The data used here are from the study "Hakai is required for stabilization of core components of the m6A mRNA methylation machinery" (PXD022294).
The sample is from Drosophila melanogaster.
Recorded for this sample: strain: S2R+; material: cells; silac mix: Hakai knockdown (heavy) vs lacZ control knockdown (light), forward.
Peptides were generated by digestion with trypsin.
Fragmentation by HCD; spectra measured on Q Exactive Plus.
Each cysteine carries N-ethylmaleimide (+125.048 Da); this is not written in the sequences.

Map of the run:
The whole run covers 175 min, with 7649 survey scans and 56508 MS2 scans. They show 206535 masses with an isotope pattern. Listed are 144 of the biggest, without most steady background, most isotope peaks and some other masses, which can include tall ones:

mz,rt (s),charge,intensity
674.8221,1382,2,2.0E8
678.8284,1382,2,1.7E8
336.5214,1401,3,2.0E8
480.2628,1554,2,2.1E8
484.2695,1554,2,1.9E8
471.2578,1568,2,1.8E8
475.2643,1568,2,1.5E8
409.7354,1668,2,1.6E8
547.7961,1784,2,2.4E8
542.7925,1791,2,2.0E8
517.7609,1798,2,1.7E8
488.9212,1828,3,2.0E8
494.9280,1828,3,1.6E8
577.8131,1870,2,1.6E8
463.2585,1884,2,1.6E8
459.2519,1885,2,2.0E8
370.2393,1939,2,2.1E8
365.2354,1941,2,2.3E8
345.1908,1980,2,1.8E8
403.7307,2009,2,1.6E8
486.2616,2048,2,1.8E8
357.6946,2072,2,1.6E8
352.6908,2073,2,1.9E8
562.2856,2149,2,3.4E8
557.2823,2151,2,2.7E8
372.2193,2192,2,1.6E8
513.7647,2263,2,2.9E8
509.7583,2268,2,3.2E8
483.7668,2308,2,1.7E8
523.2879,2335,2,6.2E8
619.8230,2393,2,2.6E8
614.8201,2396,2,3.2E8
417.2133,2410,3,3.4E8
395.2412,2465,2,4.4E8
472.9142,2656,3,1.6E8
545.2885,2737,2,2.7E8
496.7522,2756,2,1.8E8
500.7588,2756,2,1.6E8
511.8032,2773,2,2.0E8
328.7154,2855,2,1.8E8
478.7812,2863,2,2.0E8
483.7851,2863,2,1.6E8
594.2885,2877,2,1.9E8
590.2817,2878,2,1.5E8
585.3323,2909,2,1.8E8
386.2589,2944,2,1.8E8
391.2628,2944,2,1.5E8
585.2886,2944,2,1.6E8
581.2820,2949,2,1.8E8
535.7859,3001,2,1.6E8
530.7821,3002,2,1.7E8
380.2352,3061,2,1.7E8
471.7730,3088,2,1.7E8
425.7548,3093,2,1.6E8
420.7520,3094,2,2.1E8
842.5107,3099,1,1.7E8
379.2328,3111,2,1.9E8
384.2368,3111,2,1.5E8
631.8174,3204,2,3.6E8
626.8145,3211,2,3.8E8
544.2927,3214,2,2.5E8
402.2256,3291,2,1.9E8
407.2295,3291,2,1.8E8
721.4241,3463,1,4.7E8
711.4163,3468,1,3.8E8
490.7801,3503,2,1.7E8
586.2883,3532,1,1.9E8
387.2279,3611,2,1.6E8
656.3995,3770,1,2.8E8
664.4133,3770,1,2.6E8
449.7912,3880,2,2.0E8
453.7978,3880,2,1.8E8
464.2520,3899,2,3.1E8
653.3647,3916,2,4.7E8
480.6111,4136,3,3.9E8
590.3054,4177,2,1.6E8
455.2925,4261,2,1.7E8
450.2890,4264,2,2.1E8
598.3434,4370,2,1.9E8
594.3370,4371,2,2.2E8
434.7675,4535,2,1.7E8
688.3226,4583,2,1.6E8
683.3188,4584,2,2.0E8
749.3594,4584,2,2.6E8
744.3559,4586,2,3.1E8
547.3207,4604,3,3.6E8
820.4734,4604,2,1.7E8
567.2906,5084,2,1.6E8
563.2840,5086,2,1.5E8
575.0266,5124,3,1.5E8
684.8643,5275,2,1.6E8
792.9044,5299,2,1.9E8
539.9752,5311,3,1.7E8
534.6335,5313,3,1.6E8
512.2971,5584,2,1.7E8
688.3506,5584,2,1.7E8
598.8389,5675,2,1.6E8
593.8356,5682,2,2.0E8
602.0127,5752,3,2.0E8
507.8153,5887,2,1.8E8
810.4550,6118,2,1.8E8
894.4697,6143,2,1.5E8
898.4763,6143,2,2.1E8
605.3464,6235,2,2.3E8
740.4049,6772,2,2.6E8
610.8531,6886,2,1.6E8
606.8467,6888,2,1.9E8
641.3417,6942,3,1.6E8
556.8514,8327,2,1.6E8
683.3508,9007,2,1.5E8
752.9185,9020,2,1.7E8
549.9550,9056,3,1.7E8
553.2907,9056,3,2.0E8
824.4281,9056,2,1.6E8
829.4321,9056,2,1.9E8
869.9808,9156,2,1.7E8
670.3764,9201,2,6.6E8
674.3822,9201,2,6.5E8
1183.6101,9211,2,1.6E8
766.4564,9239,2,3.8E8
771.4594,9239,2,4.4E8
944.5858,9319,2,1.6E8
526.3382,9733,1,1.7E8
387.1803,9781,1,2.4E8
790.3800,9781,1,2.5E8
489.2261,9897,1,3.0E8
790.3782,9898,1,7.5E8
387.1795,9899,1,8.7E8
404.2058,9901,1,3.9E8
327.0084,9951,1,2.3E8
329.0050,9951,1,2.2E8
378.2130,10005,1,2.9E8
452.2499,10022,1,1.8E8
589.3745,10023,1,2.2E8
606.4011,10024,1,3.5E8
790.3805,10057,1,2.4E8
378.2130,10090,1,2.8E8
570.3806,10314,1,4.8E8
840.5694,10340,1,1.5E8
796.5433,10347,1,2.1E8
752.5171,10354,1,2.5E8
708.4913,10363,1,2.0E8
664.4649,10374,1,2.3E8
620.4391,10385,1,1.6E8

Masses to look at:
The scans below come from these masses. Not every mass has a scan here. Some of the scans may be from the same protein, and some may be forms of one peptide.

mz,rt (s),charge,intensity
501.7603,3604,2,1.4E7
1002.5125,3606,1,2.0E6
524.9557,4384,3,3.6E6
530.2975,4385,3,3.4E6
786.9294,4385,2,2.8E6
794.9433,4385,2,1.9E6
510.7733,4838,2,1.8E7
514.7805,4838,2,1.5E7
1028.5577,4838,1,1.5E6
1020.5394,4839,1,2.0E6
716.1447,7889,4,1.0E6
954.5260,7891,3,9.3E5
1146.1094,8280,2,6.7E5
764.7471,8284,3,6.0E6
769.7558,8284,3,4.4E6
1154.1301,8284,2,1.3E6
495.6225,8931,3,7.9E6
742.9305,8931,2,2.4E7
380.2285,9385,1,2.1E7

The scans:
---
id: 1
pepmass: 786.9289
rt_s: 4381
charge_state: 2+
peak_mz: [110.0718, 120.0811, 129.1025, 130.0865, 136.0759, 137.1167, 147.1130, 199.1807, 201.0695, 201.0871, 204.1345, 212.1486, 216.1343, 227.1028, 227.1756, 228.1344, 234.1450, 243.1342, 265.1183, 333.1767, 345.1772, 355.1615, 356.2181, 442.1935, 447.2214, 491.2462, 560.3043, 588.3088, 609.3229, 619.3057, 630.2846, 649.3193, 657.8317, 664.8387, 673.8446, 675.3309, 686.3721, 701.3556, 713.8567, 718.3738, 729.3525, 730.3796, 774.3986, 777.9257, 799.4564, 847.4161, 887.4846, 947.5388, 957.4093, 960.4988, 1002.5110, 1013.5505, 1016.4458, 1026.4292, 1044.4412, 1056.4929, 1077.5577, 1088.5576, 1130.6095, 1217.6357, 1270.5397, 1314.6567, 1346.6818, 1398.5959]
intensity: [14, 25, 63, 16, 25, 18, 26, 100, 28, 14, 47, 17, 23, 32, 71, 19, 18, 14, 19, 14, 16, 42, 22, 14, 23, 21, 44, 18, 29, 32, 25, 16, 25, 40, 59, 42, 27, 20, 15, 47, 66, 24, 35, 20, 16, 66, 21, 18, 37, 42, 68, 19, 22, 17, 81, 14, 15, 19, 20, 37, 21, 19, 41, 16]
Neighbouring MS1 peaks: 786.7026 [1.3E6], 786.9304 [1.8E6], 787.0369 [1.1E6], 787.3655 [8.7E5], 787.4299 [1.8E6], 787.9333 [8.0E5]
Explained peaks:
129.1025 y1-H2O
130.0865 y1-NH3
147.1130 y1
199.1807 a2
204.1345 y2
216.1343 internal SK
227.1756 b2
228.1344 internal LN
243.1342 internal IE
333.1767 y3
345.1772 internal ESK
356.2181 b3
447.2214 y4
560.3043 y5
609.3229 y11²⁺
664.8387 y12-H2O²⁺
673.8446 y12²⁺
675.3309 y6
686.3721 b6
730.3796 y13²⁺
774.3986 y7
777.9257 p-H2O²⁺
799.4564 b7
887.4846 y8
1002.5110 y9
1013.5505 b9
1130.6095 y10
1217.6357 y11
1346.6818 y12
Putative peptide: LIESKDIVDLNEGK (0.99)

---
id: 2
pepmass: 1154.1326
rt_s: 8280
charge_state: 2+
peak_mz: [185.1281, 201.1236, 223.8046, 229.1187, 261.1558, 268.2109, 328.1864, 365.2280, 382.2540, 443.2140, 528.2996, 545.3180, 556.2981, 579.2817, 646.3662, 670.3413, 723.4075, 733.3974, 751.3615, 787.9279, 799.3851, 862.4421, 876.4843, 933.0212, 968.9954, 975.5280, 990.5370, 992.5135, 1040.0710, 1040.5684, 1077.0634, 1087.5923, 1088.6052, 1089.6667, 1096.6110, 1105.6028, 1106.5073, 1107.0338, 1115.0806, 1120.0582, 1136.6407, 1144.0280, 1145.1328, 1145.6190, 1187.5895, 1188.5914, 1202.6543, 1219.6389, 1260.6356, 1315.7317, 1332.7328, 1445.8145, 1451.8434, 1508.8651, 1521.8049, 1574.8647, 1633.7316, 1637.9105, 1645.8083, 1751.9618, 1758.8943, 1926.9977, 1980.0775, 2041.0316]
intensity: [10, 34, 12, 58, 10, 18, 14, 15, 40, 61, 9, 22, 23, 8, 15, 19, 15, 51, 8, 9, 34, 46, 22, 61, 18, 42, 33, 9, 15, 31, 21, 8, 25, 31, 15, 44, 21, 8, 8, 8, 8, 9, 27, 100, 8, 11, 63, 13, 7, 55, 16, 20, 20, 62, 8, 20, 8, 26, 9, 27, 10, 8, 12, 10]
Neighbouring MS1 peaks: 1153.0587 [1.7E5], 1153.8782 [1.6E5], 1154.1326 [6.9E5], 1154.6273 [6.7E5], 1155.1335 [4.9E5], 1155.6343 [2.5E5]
Explained peaks:
201.1236 a2
229.1187 b2
268.2109 y2
328.1864 b3
365.2280 y3-NH3
382.2540 y3
443.2140 b4
528.2996 a5
545.3180 y4
556.2981 b5
646.3662 y5
670.3413 b6
723.4075 b13²⁺
733.3974 y6
787.9279 b14²⁺
799.3851 b7
862.4421 y7
876.4843 y15²⁺
933.0212 y16²⁺
975.5280 y8
990.5370 y17²⁺
992.5135 b9
1040.0710 y18²⁺
1040.5684 y18²⁺ isotope
1077.0634 b19²⁺
1087.5923 b10-H2O
1088.6052 y9
1096.6110 y19²⁺
1105.6028 b10
1145.6190 p-NH3²⁺
1202.6543 y10
1219.6389 b11
1315.7317 y11
1332.7328 b12
1445.8145 b13
1451.8434 y12
1508.8651 y13
1574.8647 b14
1637.9105 y14
1751.9618 y15
1980.0775 y17
Putative peptide: DIVDLNEGK(+8)INLLESTYNLK(+8) (0.99)

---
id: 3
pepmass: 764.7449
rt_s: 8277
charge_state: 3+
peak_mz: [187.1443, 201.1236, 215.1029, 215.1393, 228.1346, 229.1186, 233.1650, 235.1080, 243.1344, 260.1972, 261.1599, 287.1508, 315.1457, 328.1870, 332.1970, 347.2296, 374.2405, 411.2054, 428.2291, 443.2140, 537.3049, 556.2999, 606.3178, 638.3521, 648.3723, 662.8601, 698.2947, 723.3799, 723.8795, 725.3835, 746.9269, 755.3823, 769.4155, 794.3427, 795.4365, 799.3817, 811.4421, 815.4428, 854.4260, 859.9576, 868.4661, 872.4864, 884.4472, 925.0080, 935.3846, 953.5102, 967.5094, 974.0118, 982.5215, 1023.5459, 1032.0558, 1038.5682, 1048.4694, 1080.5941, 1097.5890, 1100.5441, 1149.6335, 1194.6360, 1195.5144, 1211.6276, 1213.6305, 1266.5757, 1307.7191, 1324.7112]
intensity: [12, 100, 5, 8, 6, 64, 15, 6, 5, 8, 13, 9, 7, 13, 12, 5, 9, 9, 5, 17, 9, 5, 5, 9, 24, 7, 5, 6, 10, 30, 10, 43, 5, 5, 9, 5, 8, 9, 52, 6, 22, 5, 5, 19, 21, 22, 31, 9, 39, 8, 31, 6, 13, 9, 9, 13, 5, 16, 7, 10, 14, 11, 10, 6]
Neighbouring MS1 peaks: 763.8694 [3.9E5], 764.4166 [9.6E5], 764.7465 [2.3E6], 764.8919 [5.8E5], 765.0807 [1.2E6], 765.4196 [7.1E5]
Explained peaks:
201.1236 a2
215.1029 internal VD
215.1393 internal LE-CO
228.1346 internal LN
229.1186 b2
243.1344 internal LE
260.1972 y2
328.1870 b3
374.2405 y3
443.2140 b4
537.3049 y4
556.2999 b5
606.3178 b11²⁺
638.3521 y5
662.8601 b12²⁺
725.3835 y6
746.9269 y13²⁺
799.3817 b7
811.4421 y14²⁺
854.4260 y7
859.9576 y15-NH3²⁺
868.4661 y15²⁺
925.0080 y16²⁺
967.5094 y8
974.0118 y17-NH3²⁺
982.5215 y17²⁺
1023.5459 y18-NH3²⁺
1032.0558 y18²⁺
1080.5941 y9
1097.5890 b10
1194.6360 y10
1211.6276 b11
1307.7191 y11
1324.7112 b12
Putative peptide: DIVDLNEGKINLLESTYNLK with an M+1 precursor (0.99)

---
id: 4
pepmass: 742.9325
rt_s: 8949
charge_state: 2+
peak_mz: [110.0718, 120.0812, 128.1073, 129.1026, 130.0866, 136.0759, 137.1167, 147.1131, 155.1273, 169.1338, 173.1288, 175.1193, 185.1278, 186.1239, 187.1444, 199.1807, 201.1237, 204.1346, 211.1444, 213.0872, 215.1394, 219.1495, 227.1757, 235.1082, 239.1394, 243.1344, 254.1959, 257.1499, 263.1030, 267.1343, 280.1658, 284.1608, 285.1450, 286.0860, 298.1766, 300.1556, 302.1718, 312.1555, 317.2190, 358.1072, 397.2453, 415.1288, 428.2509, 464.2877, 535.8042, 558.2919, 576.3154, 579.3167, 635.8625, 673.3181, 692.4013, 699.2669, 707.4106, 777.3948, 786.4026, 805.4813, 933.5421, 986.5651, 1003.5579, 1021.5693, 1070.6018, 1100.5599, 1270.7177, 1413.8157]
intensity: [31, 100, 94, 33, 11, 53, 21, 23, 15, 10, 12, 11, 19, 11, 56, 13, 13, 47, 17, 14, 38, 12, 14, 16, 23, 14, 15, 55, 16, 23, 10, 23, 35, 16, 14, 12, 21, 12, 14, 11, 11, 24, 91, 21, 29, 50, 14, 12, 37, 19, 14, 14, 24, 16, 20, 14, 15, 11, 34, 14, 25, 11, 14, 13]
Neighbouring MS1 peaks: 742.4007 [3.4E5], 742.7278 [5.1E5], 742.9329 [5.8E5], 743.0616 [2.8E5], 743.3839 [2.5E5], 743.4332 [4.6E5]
Explained peaks:
110.0718 imm. H
120.0812 imm. F
129.1026 y1-H2O
130.0866 y1-NH3
147.1131 y1
186.1239 y2-H2O
187.1444 a2
204.1346 y2
215.1394 b2
284.1608 b3-H2O
302.1718 b3
317.2190 y3
397.2453 b4-H2O
464.2877 y4
535.8042 y9²⁺
576.3154 b10-NH3²⁺
579.3167 y5
635.8625 y11²⁺
692.4013 y6
805.4813 y7
933.5421 y8
1003.5579 b9-H2O
1021.5693 b9
1070.6018 y9
1270.7177 y11
Putative peptide: TISIHQLIDFLGK (0.99)

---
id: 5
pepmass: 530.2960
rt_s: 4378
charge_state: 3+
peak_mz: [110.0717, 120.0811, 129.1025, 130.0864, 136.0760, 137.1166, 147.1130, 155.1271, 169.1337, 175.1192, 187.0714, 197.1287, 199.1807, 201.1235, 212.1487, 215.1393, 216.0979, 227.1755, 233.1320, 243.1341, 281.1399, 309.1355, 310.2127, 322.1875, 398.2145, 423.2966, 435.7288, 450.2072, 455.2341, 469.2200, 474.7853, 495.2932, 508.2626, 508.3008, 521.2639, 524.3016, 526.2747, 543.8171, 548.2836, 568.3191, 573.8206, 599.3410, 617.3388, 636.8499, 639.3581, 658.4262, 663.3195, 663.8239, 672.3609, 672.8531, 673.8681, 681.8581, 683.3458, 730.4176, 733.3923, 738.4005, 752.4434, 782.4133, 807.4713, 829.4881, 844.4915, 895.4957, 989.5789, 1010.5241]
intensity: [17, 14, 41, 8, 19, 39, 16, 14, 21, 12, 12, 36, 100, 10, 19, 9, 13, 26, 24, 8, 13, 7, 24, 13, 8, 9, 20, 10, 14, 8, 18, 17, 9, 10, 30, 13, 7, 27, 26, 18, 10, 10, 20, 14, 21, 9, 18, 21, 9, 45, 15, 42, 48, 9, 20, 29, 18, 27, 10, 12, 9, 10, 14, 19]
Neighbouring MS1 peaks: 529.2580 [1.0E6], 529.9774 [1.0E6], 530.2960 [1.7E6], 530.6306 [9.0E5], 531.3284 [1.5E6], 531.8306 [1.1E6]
Against scan 1, this peptide measures about 16.02 Da heavier. The peaks in common include scan 1's b2. Shifted by that mass, divided by the ion's charge: that scan's y11²⁺ to 617.3388, y12²⁺ to 681.8581, y13²⁺ to 738.4005.
Explained peaks:
137.1166 y1-H2O
155.1271 y1
199.1807 a2
212.1487 y2
227.1755 b2
455.2341 y4
568.3191 y5
573.8206 y10²⁺
617.3388 y11²⁺
672.8531 y12-H2O²⁺
681.8581 y12²⁺
683.3458 y6
738.4005 y13²⁺
782.4133 y7
807.4713 b7
895.4957 y8
1010.5241 y9
Putative peptide: LIESK(+8)DIVDLNEGK(+8) (0.99)

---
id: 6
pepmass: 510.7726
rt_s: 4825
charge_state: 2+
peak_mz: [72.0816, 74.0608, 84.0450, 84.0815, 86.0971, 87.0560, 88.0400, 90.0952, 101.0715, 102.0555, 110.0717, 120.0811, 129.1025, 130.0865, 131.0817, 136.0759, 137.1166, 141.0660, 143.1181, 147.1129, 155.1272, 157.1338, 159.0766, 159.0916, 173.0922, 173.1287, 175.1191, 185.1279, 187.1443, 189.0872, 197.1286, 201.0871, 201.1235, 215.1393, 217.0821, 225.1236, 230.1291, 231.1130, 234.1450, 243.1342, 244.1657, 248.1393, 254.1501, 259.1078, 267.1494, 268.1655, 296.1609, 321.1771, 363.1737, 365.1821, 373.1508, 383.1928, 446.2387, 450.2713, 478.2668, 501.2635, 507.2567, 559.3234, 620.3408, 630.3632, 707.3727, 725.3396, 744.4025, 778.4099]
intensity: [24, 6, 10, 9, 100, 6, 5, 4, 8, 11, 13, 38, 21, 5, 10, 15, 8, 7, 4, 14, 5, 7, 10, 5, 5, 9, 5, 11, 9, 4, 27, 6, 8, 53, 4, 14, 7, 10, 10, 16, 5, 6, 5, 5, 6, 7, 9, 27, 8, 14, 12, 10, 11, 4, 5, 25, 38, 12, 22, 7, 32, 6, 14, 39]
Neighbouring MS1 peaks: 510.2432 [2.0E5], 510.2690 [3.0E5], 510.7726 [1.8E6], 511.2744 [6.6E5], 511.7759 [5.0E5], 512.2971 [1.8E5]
Explained peaks:
84.0450 imm. E-H2O
84.0815 imm. K-NH3
86.0971 imm. L/I
102.0555 a1
129.1025 y1-H2O
130.0865 y1-NH3
131.0817 internal AS-CO
141.0660 internal AS-H2O
147.1129 y1
157.1338 internal LA-CO
159.0766 internal AS
159.0916 imm. W
173.1287 internal SL-CO
185.1279 internal LA
201.1235 internal SL
215.1393 a2
225.1236 b2-H2O
234.1450 y2
243.1342 b2
296.1609 b3-H2O
321.1771 y3
383.1928 b4-H2O
507.2567 y4
620.3408 y5
707.3727 y6
778.4099 y7
Putative peptide: ELASLWSSK (0.99)

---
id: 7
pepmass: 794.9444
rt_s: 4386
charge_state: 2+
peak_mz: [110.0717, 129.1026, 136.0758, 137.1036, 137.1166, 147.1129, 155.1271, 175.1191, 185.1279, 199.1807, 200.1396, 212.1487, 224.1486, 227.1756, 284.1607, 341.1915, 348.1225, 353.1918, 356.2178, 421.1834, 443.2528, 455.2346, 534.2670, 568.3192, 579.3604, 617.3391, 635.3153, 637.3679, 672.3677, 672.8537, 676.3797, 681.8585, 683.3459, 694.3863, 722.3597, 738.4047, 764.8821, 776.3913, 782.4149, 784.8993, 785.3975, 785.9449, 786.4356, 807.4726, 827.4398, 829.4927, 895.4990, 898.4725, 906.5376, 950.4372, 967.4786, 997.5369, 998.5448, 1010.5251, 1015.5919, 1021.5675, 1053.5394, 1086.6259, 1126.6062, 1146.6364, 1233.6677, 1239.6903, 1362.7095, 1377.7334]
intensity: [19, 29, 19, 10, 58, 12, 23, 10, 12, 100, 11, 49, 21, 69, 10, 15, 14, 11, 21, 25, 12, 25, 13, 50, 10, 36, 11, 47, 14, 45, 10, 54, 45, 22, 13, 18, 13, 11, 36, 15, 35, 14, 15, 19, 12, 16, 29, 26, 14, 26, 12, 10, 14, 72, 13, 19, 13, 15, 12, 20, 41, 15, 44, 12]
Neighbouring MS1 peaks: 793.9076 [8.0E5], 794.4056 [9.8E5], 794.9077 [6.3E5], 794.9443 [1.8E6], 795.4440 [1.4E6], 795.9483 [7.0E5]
The same neutral mass as scan 5, in a different charge state and at about the same time. The peaks in common include that scan's y5, y6, y7, y8, y9, y11²⁺, y12²⁺ and y13²⁺.
Explained peaks:
137.1166 y1-H2O
155.1271 y1
199.1807 a2
212.1487 y2
224.1486 internal SK(+8)
227.1756 b2
341.1915 y3
353.1918 internal ESK(+8)
356.2178 b3
443.2528 b4
455.2346 y4
568.3192 y5
579.3604 b5
617.3391 y11²⁺
672.8537 y12-H2O²⁺
676.3797 b6-H2O
681.8585 y12²⁺
683.3459 y6
694.3863 b6
738.4047 y13²⁺
782.4149 y7
785.9449 p-H2O²⁺
786.4356 p-NH3²⁺
807.4726 b7
895.4990 y8
906.5376 b8
1010.5251 y9
1021.5675 b9
1146.6364 y10
1233.6677 y11
1362.7095 y12
1377.7334 b12
Putative peptide: LIESK(+8)DIVDLNEGK(+8) (0.99)

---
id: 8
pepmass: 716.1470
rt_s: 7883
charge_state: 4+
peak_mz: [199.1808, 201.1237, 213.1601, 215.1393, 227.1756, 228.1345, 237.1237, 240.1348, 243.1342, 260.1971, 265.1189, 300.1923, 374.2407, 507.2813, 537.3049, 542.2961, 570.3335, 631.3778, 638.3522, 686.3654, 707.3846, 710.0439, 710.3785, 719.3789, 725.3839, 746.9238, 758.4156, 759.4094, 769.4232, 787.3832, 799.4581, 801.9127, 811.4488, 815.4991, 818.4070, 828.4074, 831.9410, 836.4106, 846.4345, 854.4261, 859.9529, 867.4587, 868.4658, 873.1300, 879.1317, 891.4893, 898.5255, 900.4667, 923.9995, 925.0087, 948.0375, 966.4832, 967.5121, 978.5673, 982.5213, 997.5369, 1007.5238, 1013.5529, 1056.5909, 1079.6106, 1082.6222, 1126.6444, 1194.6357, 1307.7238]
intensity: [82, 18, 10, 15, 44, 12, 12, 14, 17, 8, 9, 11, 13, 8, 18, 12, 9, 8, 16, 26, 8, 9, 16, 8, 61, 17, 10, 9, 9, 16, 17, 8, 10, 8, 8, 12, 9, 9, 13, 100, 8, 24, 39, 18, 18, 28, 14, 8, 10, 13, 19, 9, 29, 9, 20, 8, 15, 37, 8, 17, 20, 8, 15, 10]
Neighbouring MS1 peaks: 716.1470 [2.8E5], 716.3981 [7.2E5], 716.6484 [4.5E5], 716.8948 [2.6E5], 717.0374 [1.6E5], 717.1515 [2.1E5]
Compared with scan 1, the neutral mass is about 1288.72 Da heavier. Shared peaks include that scan's b2, b7 and b9.
Explained peaks:
199.1808 a2
213.1601 internal IV
215.1393 internal IE-CO
227.1756 b2
228.1345 internal LN
237.1237 internal TY-CO
243.1342 internal IE
260.1971 y2
265.1189 internal TY
374.2407 y3
507.2813 b9²⁺
537.3049 y4
638.3522 y5
725.3839 y6
746.9238 y13²⁺
799.4581 b7
811.4488 y14²⁺
836.4106 y7-H2O
854.4261 y7
859.9529 y15-NH3²⁺
868.4658 y15²⁺
879.1317 y23³⁺
891.4893 b16²⁺
898.5255 b8
925.0087 y16²⁺
948.0375 b17²⁺
967.5121 y8
982.5213 y17²⁺
1013.5529 b9
1126.6444 b10
1194.6357 y10
1307.7238 y11
Putative peptide: LIESKDIVDLNEGKINLLESTYNLK (0.99)

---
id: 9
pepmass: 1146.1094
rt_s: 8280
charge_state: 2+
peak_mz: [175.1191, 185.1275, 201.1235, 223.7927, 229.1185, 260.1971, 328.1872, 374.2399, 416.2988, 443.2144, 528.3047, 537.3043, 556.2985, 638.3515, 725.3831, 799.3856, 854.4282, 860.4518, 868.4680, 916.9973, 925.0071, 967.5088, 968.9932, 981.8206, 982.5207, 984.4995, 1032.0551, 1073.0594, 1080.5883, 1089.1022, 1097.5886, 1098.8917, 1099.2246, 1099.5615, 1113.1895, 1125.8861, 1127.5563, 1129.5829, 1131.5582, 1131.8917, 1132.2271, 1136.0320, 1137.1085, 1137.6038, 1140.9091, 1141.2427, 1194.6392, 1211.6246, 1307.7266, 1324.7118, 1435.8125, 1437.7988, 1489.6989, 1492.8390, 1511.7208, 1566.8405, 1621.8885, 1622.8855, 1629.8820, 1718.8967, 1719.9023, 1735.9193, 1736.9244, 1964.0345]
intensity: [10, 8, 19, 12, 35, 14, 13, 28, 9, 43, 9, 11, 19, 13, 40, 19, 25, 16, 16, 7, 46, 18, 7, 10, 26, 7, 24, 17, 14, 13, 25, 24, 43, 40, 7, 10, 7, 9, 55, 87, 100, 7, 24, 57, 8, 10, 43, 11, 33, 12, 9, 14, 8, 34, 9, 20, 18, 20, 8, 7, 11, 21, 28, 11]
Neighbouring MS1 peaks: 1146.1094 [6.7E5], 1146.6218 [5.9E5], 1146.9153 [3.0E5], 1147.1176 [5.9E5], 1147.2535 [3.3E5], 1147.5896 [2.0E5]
Against scan 2, the neutral mass is about 16.05 Da lighter. Shared peaks include scan 2's b2, b3, b4, b5 and b7. Shifted by that mass, divided by the ion's charge: that scan's y12 to 1435.8125, y13 to 1492.8390, y14 to 1621.8885, y15 to 1735.9193, y15²⁺ to 868.4680.
Explained peaks:
201.1235 a2
229.1185 b2
260.1971 y2
328.1872 b3
374.2399 y3
443.2144 b4
528.3047 a5
537.3043 y4
556.2985 b5
638.3515 y5
725.3831 y6
799.3856 b7
854.4282 y7
868.4680 y15²⁺
925.0071 y16²⁺
967.5088 y8
982.5207 y17²⁺
984.4995 b9
1032.0551 y18²⁺
1073.0594 b19²⁺
1080.5883 y9
1097.5886 b10
1137.1085 p-H2O²⁺
1137.6038 p-NH3²⁺
1194.6392 y10
1211.6246 b11
1307.7266 y11
1324.7118 b12
1435.8125 y12
1437.7988 b13
1492.8390 y13
1566.8405 b14
1621.8885 y14
1622.8855 y14 isotope
1718.8967 y15-NH3
1719.9023 y15-NH3 isotope
1735.9193 y15
1736.9244 y15 isotope
1964.0345 y17
Putative peptide: DIVDLNEGKINLLESTYNLK (0.99)

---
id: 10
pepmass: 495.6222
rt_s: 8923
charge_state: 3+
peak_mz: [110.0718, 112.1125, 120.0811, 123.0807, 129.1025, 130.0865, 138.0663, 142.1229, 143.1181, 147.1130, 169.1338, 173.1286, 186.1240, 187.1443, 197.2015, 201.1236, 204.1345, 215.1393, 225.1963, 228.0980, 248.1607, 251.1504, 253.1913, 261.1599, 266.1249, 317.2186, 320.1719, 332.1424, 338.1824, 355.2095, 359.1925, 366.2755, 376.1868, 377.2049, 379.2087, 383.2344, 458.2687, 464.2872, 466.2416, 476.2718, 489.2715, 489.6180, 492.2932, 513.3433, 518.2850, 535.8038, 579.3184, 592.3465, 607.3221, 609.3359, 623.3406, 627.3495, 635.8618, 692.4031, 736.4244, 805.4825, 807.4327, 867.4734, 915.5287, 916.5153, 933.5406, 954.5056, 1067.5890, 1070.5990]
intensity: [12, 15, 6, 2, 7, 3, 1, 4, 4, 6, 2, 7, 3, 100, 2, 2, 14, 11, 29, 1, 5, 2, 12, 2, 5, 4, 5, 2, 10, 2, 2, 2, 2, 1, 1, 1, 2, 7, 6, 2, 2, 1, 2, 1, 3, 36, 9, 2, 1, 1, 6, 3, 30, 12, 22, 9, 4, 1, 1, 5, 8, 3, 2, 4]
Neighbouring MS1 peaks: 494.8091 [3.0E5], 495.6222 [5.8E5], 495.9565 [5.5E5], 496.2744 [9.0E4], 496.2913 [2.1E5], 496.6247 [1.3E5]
The same neutral mass as scan 4, in a different charge state and at about the same time. Shared peaks include that scan's y4, y5, y6, y7, y8, y9, y9²⁺ and y11²⁺.
Explained peaks:
110.0718 imm. H
120.0811 imm. F
129.1025 y1-H2O
130.0865 y1-NH3
147.1130 y1
173.1286 internal IS-CO
186.1240 y2-H2O
187.1443 a2
201.1236 internal IS
204.1345 y2
215.1393 b2
251.1504 internal IH
261.1599 internal FL
266.1249 internal HQ
317.2186 y3
320.1719 internal SIH-H2O
338.1824 internal SIH
376.1868 internal IDF
379.2087 internal IHQ
458.2687 y8-H2O²⁺
464.2872 y4
466.2416 internal SIHQ
489.2715 internal LIDF
489.6180 p-H2O³⁺
492.2932 internal IHQL
535.8038 y9²⁺
579.3184 y5
592.3465 y10²⁺
627.3495 y11-NH3²⁺
635.8618 y11²⁺
692.4031 y6
805.4825 y7
915.5287 y8-H2O
916.5153 y8-NH3
933.5406 y8
1070.5990 y9
Putative peptide: TISIHQLIDFLGK (0.99)

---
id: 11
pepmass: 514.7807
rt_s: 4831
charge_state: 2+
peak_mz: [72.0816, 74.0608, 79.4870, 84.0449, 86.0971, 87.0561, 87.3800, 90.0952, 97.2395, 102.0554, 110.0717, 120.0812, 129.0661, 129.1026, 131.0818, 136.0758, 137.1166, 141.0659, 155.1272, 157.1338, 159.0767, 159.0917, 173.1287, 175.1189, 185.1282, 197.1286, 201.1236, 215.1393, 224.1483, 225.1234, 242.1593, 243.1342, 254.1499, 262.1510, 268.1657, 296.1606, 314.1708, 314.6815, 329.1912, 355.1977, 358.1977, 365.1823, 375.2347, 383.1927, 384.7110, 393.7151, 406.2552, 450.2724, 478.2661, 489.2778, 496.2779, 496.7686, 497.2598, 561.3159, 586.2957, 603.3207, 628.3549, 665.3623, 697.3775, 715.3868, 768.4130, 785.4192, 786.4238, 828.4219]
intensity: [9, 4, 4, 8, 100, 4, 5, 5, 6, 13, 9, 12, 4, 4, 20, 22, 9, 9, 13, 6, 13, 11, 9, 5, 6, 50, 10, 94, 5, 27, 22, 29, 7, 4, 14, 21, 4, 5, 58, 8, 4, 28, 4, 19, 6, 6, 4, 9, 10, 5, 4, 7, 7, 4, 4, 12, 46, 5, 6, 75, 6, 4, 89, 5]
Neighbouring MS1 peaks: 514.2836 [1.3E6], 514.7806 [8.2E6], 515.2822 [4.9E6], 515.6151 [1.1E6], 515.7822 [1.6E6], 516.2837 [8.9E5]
Relative to scan 6, the neutral mass is about 8.02 Da heavier. Recurring here: that scan's b2. Shifted by that mass: scan 6's y1 to 155.1272, y2 to 242.1593, y3 to 329.1912, y5 to 628.3549, y6 to 715.3868.
Explained peaks:
84.0449 imm. E-H2O
86.0971 imm. L/I
102.0554 a1
131.0818 internal AS-CO
137.1166 y1-H2O
141.0659 internal AS-H2O
155.1272 y1
157.1338 internal LA-CO
159.0767 internal AS
159.0917 imm. W
173.1287 internal SL-CO
185.1282 internal LA
201.1236 internal SL
215.1393 a2
224.1483 y2-H2O
225.1234 b2-H2O
242.1593 y2
243.1342 b2
296.1606 b3-H2O
314.1708 b3
314.6815 y5²⁺
329.1912 y3
358.1977 y6²⁺
383.1927 b4-H2O
384.7110 y7-H2O²⁺
393.7151 y7²⁺
496.2779 b5-H2O
497.2598 y4-H2O
628.3549 y5
697.3775 y6-H2O
715.3868 y6
768.4130 y7-H2O
786.4238 y7
Putative peptide: ELASLWSSK(+8) (0.99)

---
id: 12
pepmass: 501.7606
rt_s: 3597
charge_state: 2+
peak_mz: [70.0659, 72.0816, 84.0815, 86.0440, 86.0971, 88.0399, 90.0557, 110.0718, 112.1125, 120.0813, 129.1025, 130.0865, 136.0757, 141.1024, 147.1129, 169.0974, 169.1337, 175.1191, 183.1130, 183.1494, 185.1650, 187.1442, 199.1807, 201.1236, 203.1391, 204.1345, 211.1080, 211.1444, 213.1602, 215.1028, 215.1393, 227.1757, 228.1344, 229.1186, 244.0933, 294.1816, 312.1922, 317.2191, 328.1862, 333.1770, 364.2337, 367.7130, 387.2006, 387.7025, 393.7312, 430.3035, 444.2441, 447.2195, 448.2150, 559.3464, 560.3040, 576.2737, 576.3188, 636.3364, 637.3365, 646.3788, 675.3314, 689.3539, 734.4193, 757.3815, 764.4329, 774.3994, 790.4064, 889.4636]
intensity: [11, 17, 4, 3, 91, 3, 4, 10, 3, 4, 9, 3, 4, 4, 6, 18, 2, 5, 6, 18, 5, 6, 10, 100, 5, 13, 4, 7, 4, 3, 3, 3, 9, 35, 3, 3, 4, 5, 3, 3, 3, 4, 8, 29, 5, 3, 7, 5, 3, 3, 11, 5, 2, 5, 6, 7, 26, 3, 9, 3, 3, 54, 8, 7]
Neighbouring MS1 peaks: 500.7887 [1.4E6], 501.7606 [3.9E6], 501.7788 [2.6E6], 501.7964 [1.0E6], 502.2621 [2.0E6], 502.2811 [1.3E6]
Against scan 1, the neutral mass is about 570.34 Da lighter. The peaks in common include scan 1's y1, y2, y3, y4, y5, y6 and y7. Moved by the same mass: that scan's b7 to 229.1186 (b2 here).
Explained peaks:
72.0816 imm. V
84.0815 imm. K-NH3
86.0971 imm. L/I
88.0399 a1
129.1025 y1-H2O
130.0865 y1-NH3
147.1129 y1
185.1650 internal IV-CO
201.1236 a2
204.1345 y2
211.1080 b2-H2O
213.1602 internal IV
215.1028 internal VD
229.1186 b2
244.0933 internal NE
328.1862 b3
333.1770 y3
387.7025 y7²⁺
444.2441 y8²⁺
447.2195 y4
560.3040 y5
675.3314 y6
774.3994 y7
Putative peptide: DIVDLNEGK (0.99)
Probably mixed in: LNESEILGK (2+, m/z 501.78): b2 228.1344, y3 317.2191, y4 430.3035, y5 559.3464, y6 646.3788, y8 889.4636

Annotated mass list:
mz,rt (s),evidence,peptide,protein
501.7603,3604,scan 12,DIVDLNEGK,Leukotriene A(4) hydrolase (Q9VJ39)
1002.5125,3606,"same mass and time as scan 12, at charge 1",DIVDLNEGK,Leukotriene A(4) hydrolase (Q9VJ39)
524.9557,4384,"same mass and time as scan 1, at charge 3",LIESKDIVDLNEGK,Leukotriene A(4) hydrolase (Q9VJ39)
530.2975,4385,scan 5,LIESK(+8)DIVDLNEGK(+8),Leukotriene A(4) hydrolase (Q9VJ39)
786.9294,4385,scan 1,LIESKDIVDLNEGK,Leukotriene A(4) hydrolase (Q9VJ39)
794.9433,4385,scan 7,LIESK(+8)DIVDLNEGK(+8),Leukotriene A(4) hydrolase (Q9VJ39)
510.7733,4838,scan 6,ELASLWSSK,Leukotriene A(4) hydrolase (Q9VJ39)
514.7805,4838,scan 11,ELASLWSSK(+8),Leukotriene A(4) hydrolase (Q9VJ39)
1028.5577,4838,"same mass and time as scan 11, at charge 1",ELASLWSSK(+8),Leukotriene A(4) hydrolase (Q9VJ39)
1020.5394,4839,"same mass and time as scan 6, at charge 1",ELASLWSSK,Leukotriene A(4) hydrolase (Q9VJ39)
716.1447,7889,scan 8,LIESKDIVDLNEGKINLLESTYNLK,Leukotriene A(4) hydrolase (Q9VJ39)
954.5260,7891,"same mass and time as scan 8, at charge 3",LIESKDIVDLNEGKINLLESTYNLK,Leukotriene A(4) hydrolase (Q9VJ39)
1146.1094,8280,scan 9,DIVDLNEGKINLLESTYNLK,Leukotriene A(4) hydrolase (Q9VJ39)
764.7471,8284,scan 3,DIVDLNEGKINLLESTYNLK with an M+1 precursor,Leukotriene A(4) hydrolase (Q9VJ39)
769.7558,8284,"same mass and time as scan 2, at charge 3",DIVDLNEGK(+8)INLLESTYNLK(+8),Leukotriene A(4) hydrolase (Q9VJ39)
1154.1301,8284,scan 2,DIVDLNEGK(+8)INLLESTYNLK(+8),Leukotriene A(4) hydrolase (Q9VJ39)
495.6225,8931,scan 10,TISIHQLIDFLGK,Leukotriene A(4) hydrolase (Q9VJ39)
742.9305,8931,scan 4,TISIHQLIDFLGK,Leukotriene A(4) hydrolase (Q9VJ39)
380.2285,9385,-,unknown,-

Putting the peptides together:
- Scans 1, 2, 3, 4, 5, 6, 7, 8, 9, 10, 11 and 12: 6 peptides of Leukotriene A(4) hydrolase (pepCG10602, Q9VJ39). These scans cover residues 542-550 and 564-601 of its 684 residues.